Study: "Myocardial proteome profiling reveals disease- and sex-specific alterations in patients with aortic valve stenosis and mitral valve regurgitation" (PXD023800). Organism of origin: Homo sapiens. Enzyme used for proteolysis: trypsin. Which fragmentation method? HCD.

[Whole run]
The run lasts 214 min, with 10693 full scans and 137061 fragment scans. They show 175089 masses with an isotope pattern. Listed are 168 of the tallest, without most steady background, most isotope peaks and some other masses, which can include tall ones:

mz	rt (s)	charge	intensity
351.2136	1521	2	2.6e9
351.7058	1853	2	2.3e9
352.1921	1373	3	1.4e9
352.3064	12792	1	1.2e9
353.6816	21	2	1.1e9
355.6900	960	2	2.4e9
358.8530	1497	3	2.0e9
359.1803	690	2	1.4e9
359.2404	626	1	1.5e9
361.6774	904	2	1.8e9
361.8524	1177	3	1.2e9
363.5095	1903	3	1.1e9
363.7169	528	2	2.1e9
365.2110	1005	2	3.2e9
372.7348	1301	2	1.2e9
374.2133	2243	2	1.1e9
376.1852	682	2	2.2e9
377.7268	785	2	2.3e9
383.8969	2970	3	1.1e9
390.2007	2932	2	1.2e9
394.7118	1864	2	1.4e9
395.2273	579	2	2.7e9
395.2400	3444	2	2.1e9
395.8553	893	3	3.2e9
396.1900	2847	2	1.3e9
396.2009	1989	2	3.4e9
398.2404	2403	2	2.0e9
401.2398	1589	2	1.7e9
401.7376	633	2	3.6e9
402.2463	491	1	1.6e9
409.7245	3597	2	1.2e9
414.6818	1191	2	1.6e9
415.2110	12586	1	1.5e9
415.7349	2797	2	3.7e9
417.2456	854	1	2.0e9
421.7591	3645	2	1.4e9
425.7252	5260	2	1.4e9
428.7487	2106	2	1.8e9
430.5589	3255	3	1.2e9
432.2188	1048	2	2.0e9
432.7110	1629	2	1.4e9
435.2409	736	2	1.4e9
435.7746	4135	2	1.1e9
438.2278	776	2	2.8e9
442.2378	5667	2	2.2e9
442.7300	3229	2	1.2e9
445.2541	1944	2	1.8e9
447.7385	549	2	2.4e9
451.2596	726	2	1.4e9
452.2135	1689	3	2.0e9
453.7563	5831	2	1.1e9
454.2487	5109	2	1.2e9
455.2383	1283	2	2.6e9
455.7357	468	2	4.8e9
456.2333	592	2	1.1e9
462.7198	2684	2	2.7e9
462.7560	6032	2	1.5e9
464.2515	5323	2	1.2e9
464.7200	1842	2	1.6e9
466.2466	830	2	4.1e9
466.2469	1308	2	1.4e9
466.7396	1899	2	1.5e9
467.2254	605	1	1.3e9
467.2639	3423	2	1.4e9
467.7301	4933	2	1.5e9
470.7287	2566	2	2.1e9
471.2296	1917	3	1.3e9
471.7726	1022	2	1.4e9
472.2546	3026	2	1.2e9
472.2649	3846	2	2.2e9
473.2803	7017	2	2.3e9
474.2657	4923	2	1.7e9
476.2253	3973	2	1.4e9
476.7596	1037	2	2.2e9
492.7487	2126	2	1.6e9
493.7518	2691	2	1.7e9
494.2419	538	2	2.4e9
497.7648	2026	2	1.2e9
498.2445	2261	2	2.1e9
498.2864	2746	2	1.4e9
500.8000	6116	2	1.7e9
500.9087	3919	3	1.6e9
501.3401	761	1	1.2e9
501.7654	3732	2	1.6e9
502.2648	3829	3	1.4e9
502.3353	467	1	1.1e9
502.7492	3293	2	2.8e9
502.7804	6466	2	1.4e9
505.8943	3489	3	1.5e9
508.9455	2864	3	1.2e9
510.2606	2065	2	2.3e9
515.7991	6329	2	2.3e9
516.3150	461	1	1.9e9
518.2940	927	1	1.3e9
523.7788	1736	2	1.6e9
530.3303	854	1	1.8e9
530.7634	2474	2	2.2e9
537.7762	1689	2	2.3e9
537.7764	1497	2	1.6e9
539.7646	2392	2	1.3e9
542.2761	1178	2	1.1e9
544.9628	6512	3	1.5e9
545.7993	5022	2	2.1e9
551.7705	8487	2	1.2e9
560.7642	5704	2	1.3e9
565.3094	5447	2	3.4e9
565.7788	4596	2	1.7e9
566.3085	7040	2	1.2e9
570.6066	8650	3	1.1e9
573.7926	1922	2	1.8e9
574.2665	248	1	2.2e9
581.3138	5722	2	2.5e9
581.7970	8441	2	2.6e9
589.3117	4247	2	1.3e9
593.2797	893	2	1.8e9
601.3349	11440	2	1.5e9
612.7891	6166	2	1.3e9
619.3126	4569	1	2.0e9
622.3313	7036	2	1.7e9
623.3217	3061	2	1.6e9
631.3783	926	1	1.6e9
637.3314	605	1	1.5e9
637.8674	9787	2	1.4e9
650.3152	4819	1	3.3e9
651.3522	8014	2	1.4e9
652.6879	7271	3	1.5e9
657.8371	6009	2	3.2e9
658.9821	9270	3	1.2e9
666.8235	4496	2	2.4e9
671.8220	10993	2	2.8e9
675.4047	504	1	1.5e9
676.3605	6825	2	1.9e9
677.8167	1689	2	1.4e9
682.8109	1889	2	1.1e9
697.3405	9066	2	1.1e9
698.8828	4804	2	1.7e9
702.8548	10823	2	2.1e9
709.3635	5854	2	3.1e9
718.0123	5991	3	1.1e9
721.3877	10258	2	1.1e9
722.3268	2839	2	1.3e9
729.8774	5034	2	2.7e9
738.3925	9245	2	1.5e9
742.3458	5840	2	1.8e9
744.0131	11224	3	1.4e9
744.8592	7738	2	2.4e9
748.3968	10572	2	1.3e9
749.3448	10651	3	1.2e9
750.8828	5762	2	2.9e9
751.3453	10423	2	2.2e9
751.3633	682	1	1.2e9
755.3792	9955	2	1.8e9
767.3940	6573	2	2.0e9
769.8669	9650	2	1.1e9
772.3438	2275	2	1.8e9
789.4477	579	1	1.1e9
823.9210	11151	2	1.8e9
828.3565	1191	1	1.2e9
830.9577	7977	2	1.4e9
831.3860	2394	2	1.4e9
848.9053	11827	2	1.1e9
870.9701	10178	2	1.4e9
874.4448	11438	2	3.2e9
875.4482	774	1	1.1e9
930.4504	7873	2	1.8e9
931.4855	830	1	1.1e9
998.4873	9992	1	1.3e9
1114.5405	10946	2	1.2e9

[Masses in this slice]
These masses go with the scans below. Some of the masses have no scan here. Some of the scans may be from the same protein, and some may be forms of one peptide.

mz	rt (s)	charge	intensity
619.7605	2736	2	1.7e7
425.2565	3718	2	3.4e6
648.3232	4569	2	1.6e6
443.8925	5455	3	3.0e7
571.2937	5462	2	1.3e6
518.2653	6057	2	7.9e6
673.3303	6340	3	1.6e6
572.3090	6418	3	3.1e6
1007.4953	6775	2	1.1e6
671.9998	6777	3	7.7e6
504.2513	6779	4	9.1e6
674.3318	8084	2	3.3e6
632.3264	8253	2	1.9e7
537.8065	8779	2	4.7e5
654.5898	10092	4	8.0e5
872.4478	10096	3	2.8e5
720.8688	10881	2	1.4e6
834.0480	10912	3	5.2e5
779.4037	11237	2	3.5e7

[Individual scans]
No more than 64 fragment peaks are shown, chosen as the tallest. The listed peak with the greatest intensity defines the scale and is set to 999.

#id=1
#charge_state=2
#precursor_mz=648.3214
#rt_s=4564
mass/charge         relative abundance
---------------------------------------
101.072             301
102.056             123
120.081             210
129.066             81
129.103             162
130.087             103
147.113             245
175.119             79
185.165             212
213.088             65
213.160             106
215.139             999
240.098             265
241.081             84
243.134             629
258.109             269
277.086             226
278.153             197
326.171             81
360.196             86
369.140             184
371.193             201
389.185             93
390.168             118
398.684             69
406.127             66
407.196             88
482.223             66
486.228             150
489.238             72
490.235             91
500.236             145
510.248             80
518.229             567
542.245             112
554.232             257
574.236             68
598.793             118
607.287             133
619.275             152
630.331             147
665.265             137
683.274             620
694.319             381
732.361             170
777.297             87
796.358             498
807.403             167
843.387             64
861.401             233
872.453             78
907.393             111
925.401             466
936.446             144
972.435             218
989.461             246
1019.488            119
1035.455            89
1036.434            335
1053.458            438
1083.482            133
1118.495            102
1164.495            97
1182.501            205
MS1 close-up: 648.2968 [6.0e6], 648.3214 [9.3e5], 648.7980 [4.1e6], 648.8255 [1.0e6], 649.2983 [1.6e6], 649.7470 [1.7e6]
Labelled peaks:
175.119 y1
607.287 y5
694.319 y6
807.403 y7
936.446 y8
1083.482 y9
542.245 y9²⁺
213.160 b2
360.196 b3
489.238 b4
872.453 y8-CH4SO
1019.488 y9-CH4SO
510.248 y9-CH4SO²⁺
185.165 a2
102.056 Imm-E
Putative IDs: {"LVM[Oxidation]ELSGEM[Oxidation]VR": "fairly high"}
Source protein: NADH dehydrogenase [ubiquinone] iron-sulfur protein 2, mitochondrial (NDUFS2, O75306)
Apparently also in the isolation window: IEQEIEM[Oxidation]EMK, 2+, precursor 648.30. Ions: y1 147.113, b2 243.134, y2 278.153, b3 371.193, y3 407.196, b4 500.236, y4 554.232, y5 683.274, y6 796.358, y7 925.401, y8 1053.458, y9 1182.501

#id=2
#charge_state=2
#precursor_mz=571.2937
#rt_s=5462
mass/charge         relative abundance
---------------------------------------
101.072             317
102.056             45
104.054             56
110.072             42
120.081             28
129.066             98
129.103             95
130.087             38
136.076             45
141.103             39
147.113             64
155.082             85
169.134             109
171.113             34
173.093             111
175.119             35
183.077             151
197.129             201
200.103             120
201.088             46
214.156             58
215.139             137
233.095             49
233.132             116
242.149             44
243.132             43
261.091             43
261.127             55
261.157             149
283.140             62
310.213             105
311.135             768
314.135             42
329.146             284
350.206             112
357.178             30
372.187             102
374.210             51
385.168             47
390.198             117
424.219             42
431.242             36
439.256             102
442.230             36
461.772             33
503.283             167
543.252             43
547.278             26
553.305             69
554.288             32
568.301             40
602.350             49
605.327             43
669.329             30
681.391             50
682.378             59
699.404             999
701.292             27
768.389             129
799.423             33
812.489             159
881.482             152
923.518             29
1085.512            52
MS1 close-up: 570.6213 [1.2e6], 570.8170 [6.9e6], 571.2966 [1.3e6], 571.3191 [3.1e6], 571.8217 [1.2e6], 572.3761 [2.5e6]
Labelled peaks:
147.113 y1
431.242 y3
568.301 y4
681.391 y5
261.091 b2
129.103 y1-H2O
130.087 y1-NH3
233.095 a2
102.056 Imm-E
104.054 Imm-M
110.072 Imm-H
120.081 Imm-F
Putative IDs: {"MESLIHHFK": "medium"}
Source protein: NADH dehydrogenase [ubiquinone] iron-sulfur protein 2, mitochondrial (NDUFS2, O75306), if the peptide is right

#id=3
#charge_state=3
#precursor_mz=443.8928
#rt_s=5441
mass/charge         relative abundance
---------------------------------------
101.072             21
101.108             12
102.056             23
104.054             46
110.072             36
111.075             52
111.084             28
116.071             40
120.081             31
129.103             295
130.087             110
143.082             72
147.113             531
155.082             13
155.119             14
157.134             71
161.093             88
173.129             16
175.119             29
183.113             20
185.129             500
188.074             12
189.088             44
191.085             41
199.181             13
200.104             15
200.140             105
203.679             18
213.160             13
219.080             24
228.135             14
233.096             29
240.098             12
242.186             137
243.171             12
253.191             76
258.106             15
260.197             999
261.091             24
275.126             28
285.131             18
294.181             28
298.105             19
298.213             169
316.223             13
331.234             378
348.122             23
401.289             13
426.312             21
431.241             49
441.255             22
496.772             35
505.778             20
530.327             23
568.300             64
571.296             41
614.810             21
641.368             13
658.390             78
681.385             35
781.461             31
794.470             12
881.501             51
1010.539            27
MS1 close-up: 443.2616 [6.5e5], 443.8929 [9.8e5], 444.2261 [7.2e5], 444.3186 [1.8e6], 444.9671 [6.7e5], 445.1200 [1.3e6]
Labelled peaks:
147.113 y1
294.181 y2
431.241 y3
568.300 y4
681.385 y5
794.470 y6
881.501 y7
441.255 y7²⁺
1010.539 y8
505.778 y8²⁺
571.296 y9²⁺
614.810 y10²⁺
189.088 b2
129.103 y1-H2O
130.087 y1-NH3
496.772 y8-H2O²⁺
161.093 a2
348.122 internal SME
101.108 Imm-K
102.056 Imm-E
104.054 Imm-M
110.072 Imm-H
120.081 Imm-F
Putative IDs: {"TSMESLIHHFK": "high"}
Source protein: NADH dehydrogenase [ubiquinone] iron-sulfur protein 2, mitochondrial (NDUFS2, O75306)

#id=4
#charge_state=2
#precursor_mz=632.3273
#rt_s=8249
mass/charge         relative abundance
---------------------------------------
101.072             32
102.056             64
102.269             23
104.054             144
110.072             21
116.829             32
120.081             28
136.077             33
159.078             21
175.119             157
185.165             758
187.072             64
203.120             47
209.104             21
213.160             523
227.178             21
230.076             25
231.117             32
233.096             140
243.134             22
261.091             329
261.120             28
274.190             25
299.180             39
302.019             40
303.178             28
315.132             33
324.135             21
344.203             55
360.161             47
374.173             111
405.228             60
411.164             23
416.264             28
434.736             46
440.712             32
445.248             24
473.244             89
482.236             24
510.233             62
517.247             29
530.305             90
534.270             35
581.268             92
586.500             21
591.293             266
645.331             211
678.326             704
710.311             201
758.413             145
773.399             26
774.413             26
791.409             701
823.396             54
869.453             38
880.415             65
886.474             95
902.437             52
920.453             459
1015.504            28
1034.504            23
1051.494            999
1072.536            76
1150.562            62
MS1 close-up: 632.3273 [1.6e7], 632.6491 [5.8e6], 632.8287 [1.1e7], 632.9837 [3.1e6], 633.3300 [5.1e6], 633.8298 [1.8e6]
Compared with scan 1, this peptide measures about 31.99 Da lighter. Recurring here: scan 1's b2 and y1. Shifted by that mass: scan 1's y9 to 1051.494.
Labelled peaks:
175.119 y1
274.190 y2
405.228 y3
534.270 y4
591.293 y5
678.326 y6
791.409 y7
920.453 y8
1051.494 y9
1150.562 y10
213.160 b2
344.203 b3
473.244 b4
517.247 y4-NH3
773.399 y7-H2O
902.437 y8-H2O
185.165 a2
445.248 a4
159.078 internal GE-CO
187.072 internal GE
203.120 internal VM-CO
231.117 internal VM
233.096 internal ME-CO
243.134 internal EL
261.091 internal ME
360.161 internal VME
374.173 internal MEL
102.056 Imm-E
104.054 Imm-M
Putative IDs: {"LVMELSGEMVR": "high"}
Source protein: NADH dehydrogenase [ubiquinone] iron-sulfur protein 2, mitochondrial (NDUFS2, O75306)
Apparently also in the isolation window: HADSVAELGEQIDNLQR, 3+, precursor 632.31. Ions: b2 209.104, y2 303.178, b4 411.164, y3 416.264, b5 510.233, y4 530.305, b6 581.268, y5 645.331, b7 710.311, y6 758.413, b8 823.396, b9 880.415, y7 886.474, y9 1072.536

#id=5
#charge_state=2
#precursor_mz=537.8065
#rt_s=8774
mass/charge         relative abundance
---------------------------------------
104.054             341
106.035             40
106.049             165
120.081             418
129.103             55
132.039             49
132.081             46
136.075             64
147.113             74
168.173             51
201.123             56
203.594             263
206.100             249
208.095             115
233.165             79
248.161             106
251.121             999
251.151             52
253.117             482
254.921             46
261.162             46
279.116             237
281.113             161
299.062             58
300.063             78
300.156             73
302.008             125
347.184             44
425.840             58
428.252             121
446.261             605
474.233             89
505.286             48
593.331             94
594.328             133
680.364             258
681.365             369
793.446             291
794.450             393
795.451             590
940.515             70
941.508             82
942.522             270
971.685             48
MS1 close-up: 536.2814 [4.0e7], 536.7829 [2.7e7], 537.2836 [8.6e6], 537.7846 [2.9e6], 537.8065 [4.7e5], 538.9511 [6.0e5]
Labelled peaks: none made
Putative IDs: not identified
Seems to contain ions of: MFLSFPTTK, 2+, precursor 536.28. Ions: y1 147.113, y2 248.161, b2 279.116, y4 446.261, y5 593.331, y6 680.364, y7 793.446, y8 940.515

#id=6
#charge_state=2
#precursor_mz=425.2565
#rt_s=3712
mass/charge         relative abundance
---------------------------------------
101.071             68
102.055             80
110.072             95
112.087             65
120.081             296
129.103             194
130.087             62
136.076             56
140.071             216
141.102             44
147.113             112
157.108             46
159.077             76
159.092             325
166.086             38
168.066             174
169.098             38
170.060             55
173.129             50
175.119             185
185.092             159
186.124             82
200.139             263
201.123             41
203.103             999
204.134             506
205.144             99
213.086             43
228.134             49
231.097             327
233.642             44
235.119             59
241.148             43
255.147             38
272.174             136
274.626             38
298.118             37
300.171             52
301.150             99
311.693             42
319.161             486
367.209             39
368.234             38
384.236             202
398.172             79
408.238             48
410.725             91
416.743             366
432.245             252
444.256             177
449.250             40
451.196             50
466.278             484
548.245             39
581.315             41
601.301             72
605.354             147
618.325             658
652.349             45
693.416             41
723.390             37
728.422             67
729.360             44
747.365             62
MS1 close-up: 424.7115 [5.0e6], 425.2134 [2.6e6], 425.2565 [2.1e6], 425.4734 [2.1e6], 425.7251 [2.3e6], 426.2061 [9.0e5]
Labelled peaks:
175.119 y1
272.174 y2
466.278 y4
233.642 y4²⁺
311.693 y5²⁺
368.234 y6²⁺
228.134 b2
384.236 b3
241.148 b4²⁺
157.108 y1-H2O
255.147 y2-NH3
449.250 y4-NH3
605.354 y5-NH3
367.209 b3-NH3
200.139 a2
416.743 parent-NH3²⁺
112.087 Imm-R-NH3
Putative IDs: {"NIRPPPR": "high"}
Source protein: NADH dehydrogenase [ubiquinone] iron-sulfur protein 2, mitochondrial (NDUFS2, O75306)

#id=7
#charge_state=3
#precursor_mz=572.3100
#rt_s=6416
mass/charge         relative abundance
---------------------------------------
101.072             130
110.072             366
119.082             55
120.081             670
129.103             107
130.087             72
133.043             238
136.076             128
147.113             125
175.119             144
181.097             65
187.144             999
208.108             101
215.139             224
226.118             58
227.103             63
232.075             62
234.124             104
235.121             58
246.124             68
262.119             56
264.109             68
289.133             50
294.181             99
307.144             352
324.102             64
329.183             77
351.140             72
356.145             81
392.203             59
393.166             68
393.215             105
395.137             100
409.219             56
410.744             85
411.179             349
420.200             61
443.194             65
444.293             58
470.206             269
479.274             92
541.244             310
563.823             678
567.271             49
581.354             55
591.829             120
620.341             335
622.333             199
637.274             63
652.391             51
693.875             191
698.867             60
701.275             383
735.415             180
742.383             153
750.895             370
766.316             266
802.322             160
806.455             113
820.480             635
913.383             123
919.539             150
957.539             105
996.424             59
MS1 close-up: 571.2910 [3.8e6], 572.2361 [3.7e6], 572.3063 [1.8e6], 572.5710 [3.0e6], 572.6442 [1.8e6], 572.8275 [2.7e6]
Labelled peaks:
175.119 y1
444.293 y4
581.354 y5
652.391 y6
820.480 y8
410.744 y8²⁺
957.539 y9
479.274 y9²⁺
591.829 y11²⁺
620.341 y12²⁺
693.875 y13²⁺
750.895 y14²⁺
215.139 b2
329.183 b3
742.383 y14-NH3²⁺
187.144 a2
226.118 internal PQ
234.124 internal NF-CO
235.121 internal HP
262.119 internal NF
420.200 internal GPQH
101.072 Imm-Q
110.072 Imm-H
120.081 Imm-F
Putative IDs: {"TLNFGPQHPAAHGVLR": "high"}
Source protein: NADH dehydrogenase [ubiquinone] iron-sulfur protein 2, mitochondrial (NDUFS2, O75306)

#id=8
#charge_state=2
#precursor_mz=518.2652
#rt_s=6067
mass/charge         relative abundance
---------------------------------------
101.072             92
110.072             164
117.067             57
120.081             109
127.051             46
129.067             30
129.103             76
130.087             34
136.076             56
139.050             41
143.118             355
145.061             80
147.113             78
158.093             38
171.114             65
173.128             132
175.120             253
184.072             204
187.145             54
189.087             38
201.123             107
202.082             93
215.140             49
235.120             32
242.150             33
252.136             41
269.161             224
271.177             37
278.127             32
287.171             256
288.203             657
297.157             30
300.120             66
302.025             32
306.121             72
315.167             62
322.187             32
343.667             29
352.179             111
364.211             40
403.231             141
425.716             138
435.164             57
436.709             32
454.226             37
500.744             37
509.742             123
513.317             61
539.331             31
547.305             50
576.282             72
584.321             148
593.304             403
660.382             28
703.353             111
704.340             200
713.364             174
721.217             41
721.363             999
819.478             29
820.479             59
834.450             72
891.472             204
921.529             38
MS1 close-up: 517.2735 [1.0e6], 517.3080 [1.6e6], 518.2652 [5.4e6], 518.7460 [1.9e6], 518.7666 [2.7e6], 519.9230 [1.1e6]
Labelled peaks:
175.120 y1
288.203 y2
403.231 y3
593.304 y4
297.157 y4²⁺
721.363 y5
834.450 y6
891.472 y7
145.061 b2
202.082 b3
315.167 b4
158.093 y1-NH3
271.177 y2-NH3
576.282 y4-NH3
703.353 y5-H2O
704.340 y5-NH3
352.179 y5-H2O²⁺
127.051 b2-H2O
184.072 b3-H2O
117.067 a2
287.171 a4
143.118 internal GI-CO
171.114 internal GI
242.150 internal IQ
101.072 Imm-Q
Putative IDs: {"GSGIQW[Trp->Kynurenin]DLR": "fairly high"}
Source protein: NADH dehydrogenase [ubiquinone] iron-sulfur protein 2, mitochondrial (NDUFS2, O75306)

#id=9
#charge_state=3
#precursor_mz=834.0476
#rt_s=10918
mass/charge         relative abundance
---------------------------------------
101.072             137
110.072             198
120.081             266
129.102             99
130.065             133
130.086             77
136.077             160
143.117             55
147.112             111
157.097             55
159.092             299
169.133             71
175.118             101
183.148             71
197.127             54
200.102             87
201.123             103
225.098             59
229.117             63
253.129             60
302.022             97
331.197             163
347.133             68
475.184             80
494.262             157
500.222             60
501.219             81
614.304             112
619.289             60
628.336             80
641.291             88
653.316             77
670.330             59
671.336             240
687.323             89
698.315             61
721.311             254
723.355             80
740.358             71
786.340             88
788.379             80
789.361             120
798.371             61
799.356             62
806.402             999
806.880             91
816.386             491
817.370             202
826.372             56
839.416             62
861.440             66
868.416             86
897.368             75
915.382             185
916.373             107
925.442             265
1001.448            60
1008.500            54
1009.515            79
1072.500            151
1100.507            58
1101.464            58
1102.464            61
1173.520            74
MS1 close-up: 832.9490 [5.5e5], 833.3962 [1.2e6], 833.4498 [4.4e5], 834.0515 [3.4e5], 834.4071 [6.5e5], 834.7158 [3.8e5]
Labelled peaks:
147.112 y1
331.197 y3
494.262 y4
641.291 y5
740.358 y6
868.416 y8
925.442 y9
1072.500 y10
347.133 b2
475.184 b3
786.340 b6
915.382 b7
1101.464 b8
129.102 y1-H2O
130.086 y1-NH3
157.097 y3-H2O²⁺
861.440 y9-CH4SO
897.368 b7-H2O
101.072 a1
698.315 internal PDVEWA
120.081 Imm-F
136.077 Imm-Y
159.092 Imm-W
1102.464 b8 iso1
Putative IDs: {"QW[Dioxidation]QPDVEWAQQFGGAVM[Oxidation]YPSK": "fairly high"}
Source protein: NADH dehydrogenase [ubiquinone] iron-sulfur protein 2, mitochondrial (NDUFS2, O75306)

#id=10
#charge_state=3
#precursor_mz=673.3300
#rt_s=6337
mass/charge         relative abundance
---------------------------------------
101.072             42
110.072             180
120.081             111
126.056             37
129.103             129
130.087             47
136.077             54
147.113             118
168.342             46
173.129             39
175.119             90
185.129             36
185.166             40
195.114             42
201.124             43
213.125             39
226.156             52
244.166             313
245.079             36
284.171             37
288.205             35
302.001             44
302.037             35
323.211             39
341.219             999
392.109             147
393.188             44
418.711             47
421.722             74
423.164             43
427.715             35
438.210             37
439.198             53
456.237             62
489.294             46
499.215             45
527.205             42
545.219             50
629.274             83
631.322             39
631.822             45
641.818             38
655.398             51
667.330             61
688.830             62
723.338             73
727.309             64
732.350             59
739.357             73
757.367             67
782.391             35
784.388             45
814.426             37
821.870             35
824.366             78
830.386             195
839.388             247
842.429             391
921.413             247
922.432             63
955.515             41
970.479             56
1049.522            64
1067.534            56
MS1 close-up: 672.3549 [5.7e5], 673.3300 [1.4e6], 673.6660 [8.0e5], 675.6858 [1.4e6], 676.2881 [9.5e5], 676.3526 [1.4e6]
Labelled peaks:
147.113 y1
244.166 y2
341.219 y3
456.237 y4
784.388 y7
970.479 y8
1067.534 y9
631.322 y11²⁺
439.198 b4
629.274 b5
757.367 b6
427.715 b7²⁺
732.350 b12²⁺
839.388 b14²⁺
129.103 y1-H2O
130.087 y1-NH3
226.156 y2-H2O
323.211 y3-H2O
1049.522 y9-H2O
739.357 b6-H2O
418.711 b7-H2O²⁺
723.338 b12-H2O²⁺
830.386 b14-H2O²⁺
667.330 parent-H2O³⁺
195.114 internal PP
727.309 internal PWNDVD
110.072 Imm-H
631.822 y11²⁺ iso1
Putative IDs: {"ETAHW[Trp->Kynurenin]KPPPWNDVDPPK": "fairly high"}
Source protein: NADH dehydrogenase [ubiquinone] iron-sulfur protein 2, mitochondrial (NDUFS2, O75306)

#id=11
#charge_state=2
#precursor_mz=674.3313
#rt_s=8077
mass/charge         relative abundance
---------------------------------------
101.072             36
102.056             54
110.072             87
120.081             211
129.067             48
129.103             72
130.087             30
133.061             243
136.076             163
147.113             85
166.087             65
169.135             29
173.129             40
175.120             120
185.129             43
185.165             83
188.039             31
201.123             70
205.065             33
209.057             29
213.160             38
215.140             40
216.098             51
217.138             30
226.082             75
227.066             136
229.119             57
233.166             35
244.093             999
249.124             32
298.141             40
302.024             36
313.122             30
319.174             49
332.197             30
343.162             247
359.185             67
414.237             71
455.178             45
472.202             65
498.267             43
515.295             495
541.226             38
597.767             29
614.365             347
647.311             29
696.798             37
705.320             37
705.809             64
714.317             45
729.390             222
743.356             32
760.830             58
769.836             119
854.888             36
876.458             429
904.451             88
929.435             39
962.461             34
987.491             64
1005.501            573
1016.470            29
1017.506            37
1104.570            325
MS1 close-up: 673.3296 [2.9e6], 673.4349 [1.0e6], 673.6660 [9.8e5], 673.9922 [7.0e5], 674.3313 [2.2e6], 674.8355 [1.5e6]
Labelled peaks:
175.120 y1
319.174 y3
515.295 y5
614.365 y6
729.390 y7
876.458 y8
1005.501 y9
1104.570 y10
244.093 b2
343.162 b3
472.202 b4
498.267 y5-NH3
987.491 y9-H2O
226.082 b2-H2O
227.066 b2-NH3
455.178 b4-NH3
216.098 a2
201.123 internal VE-CO
229.119 internal VE
101.072 Imm-Q
102.056 Imm-E
120.081 Imm-F
Putative IDs: {"DQVEFDVPVGSR": "high"}
Source protein: NADH dehydrogenase [ubiquinone] iron-sulfur protein 2, mitochondrial (NDUFS2, O75306)

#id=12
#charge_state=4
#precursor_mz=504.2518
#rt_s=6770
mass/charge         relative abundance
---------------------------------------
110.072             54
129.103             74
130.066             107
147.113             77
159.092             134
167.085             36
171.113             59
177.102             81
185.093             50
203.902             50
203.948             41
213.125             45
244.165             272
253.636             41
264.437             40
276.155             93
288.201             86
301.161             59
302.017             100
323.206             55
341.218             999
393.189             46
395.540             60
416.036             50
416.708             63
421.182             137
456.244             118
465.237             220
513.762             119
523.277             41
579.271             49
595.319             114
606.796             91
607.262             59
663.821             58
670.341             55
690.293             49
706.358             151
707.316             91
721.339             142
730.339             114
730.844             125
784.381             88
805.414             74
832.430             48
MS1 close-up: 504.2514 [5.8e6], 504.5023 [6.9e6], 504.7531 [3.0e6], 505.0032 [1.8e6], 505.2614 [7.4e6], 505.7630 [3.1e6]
Compared with scan 10, the neutral mass is about 3.99 Da lighter. Shared peaks include scan 10's y1, y2, y3, y4 and y7. Moved by the same mass, divided by the ion's charge: that scan's b12²⁺ to 730.339.
Labelled peaks:
147.113 y1
244.165 y2
341.218 y3
171.113 y3²⁺
456.244 y4
670.341 y6
784.381 y7
730.339 b12²⁺
129.103 y1-H2O
323.206 y3-H2O
421.182 b4-H2O
607.262 b5-H2O
416.708 b7-H2O²⁺
465.237 b8-H2O²⁺
513.762 b9-H2O²⁺
606.796 b10-H2O²⁺
663.821 b11-H2O²⁺
721.339 b12-H2O²⁺
523.277 internal AHWK
707.316 internal PPPWND
110.072 Imm-H
159.092 Imm-W
730.844 b12²⁺ iso1
Putative IDs: {"ETAHWKPPPWNDVDPPK": "fairly high"}
Source protein: NADH dehydrogenase [ubiquinone] iron-sulfur protein 2, mitochondrial (NDUFS2, O75306)

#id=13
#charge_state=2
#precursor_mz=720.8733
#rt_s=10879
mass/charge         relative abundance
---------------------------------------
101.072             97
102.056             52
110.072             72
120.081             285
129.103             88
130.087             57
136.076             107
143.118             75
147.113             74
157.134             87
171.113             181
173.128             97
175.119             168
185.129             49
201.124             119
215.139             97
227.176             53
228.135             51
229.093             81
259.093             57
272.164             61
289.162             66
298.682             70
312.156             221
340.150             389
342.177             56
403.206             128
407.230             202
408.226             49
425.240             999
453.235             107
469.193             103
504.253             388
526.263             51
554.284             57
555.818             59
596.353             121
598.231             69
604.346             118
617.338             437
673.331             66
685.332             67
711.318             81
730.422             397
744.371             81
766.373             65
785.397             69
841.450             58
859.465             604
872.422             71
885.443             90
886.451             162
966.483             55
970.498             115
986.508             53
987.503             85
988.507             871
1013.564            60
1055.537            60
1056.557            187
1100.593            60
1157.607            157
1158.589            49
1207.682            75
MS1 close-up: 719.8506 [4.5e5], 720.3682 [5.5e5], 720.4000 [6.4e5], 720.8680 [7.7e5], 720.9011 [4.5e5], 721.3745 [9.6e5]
Labelled peaks:
175.119 y1
289.162 y2
403.206 y3
504.253 y4
617.338 y5
730.422 y6
859.465 y7
988.507 y8
340.150 b3
453.235 b4
711.318 b6
841.450 y7-H2O
970.498 y8-H2O
312.156 a3
425.240 a4
215.139 internal LT
227.176 internal LL
229.093 internal NN
259.093 internal EE
469.193 internal D[Dehydrated]ELE
102.056 Imm-E
Putative IDs: {"LD[Dehydrated]ELEELLTNNR": "medium", "LDE[Dehydrated]LEELLTNNR": "very low"}
The doubt is over which residue is modified.
Source protein: NADH dehydrogenase [ubiquinone] iron-sulfur protein 2, mitochondrial (NDUFS2, O75306)

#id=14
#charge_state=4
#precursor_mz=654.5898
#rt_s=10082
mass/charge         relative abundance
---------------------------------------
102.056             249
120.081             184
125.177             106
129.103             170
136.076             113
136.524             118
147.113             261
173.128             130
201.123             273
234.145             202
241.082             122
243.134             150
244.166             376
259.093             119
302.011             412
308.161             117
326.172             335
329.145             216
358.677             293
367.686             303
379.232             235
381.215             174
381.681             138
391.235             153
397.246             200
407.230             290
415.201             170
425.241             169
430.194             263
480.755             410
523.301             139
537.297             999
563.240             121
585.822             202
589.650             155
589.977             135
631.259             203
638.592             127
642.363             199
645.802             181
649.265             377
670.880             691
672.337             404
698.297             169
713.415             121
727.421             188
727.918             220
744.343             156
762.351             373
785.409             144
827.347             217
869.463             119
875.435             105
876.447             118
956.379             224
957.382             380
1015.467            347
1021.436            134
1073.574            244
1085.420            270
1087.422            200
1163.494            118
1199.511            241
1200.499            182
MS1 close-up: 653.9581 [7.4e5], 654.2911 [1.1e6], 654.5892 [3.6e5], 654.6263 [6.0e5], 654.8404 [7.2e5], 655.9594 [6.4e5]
Labelled peaks:
147.113 y1
234.145 y2
381.215 y3
672.337 y5
785.409 y6
1015.467 y8
480.755 b9²⁺
1073.574 b10
537.297 b10²⁺
585.822 b11²⁺
642.363 b12²⁺
670.880 b13²⁺
727.421 b14²⁺
129.103 y1-H2O
638.592 parent-CH4SO⁴⁺
326.172 internal DLP
120.081 Imm-F
136.076 Imm-Y
727.918 b14²⁺ iso1
Putative IDs: {"IRPGGVHQDLPLGLM[Oxidation]DDIYQFSK": "high"}
Source protein: NADH dehydrogenase [ubiquinone] iron-sulfur protein 2, mitochondrial (NDUFS2, O75306)

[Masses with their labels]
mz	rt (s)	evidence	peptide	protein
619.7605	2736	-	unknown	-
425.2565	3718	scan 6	NIRPPPR	NDUFS2
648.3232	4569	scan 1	LVM[Oxidation]ELSGEM[Oxidation]VR	NDUFS2
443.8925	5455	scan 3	TSMESLIHHFK	NDUFS2
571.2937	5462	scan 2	MESLIHHFK (uncertain)	NDUFS2, if the peptide is right
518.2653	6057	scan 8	GSGIQW[Trp->Kynurenin]DLR	NDUFS2
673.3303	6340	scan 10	ETAHW[Trp->Kynurenin]KPPPWNDVDPPK	NDUFS2
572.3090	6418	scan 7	TLNFGPQHPAAHGVLR	NDUFS2
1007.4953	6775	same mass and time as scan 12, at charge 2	ETAHWKPPPWNDVDPPK	NDUFS2
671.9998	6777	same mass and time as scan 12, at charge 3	ETAHWKPPPWNDVDPPK	NDUFS2
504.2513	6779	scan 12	ETAHWKPPPWNDVDPPK	NDUFS2
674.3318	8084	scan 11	DQVEFDVPVGSR	NDUFS2
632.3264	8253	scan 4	LVMELSGEMVR	NDUFS2
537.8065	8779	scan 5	unknown	-
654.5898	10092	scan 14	IRPGGVHQDLPLGLM[Oxidation]DDIYQFSK	NDUFS2
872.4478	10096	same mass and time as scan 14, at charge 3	IRPGGVHQDLPLGLM[Oxidation]DDIYQFSK	NDUFS2
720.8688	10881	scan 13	LD[Dehydrated]ELEELLTNNR (site uncertain)	NDUFS2
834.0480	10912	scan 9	QW[Dioxidation]QPDVEWAQQFGGAVM[Oxidation]YPSK	NDUFS2
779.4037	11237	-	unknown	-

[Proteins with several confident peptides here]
- Scans 1, 3, 4, 6, 7, 8, 9, 10, 11, 12, 13 and 14: 10 peptides of NADH dehydrogenase [ubiquinone] iron-sulfur protein 2, mitochondrial (NDUFS2, O75306). These scans cover residues 36-73, 81-107, 160-166, 227-249, 255-266, 295-303, 312-323 and 373-383 of its 463 residues. Scan 2 may belong here too.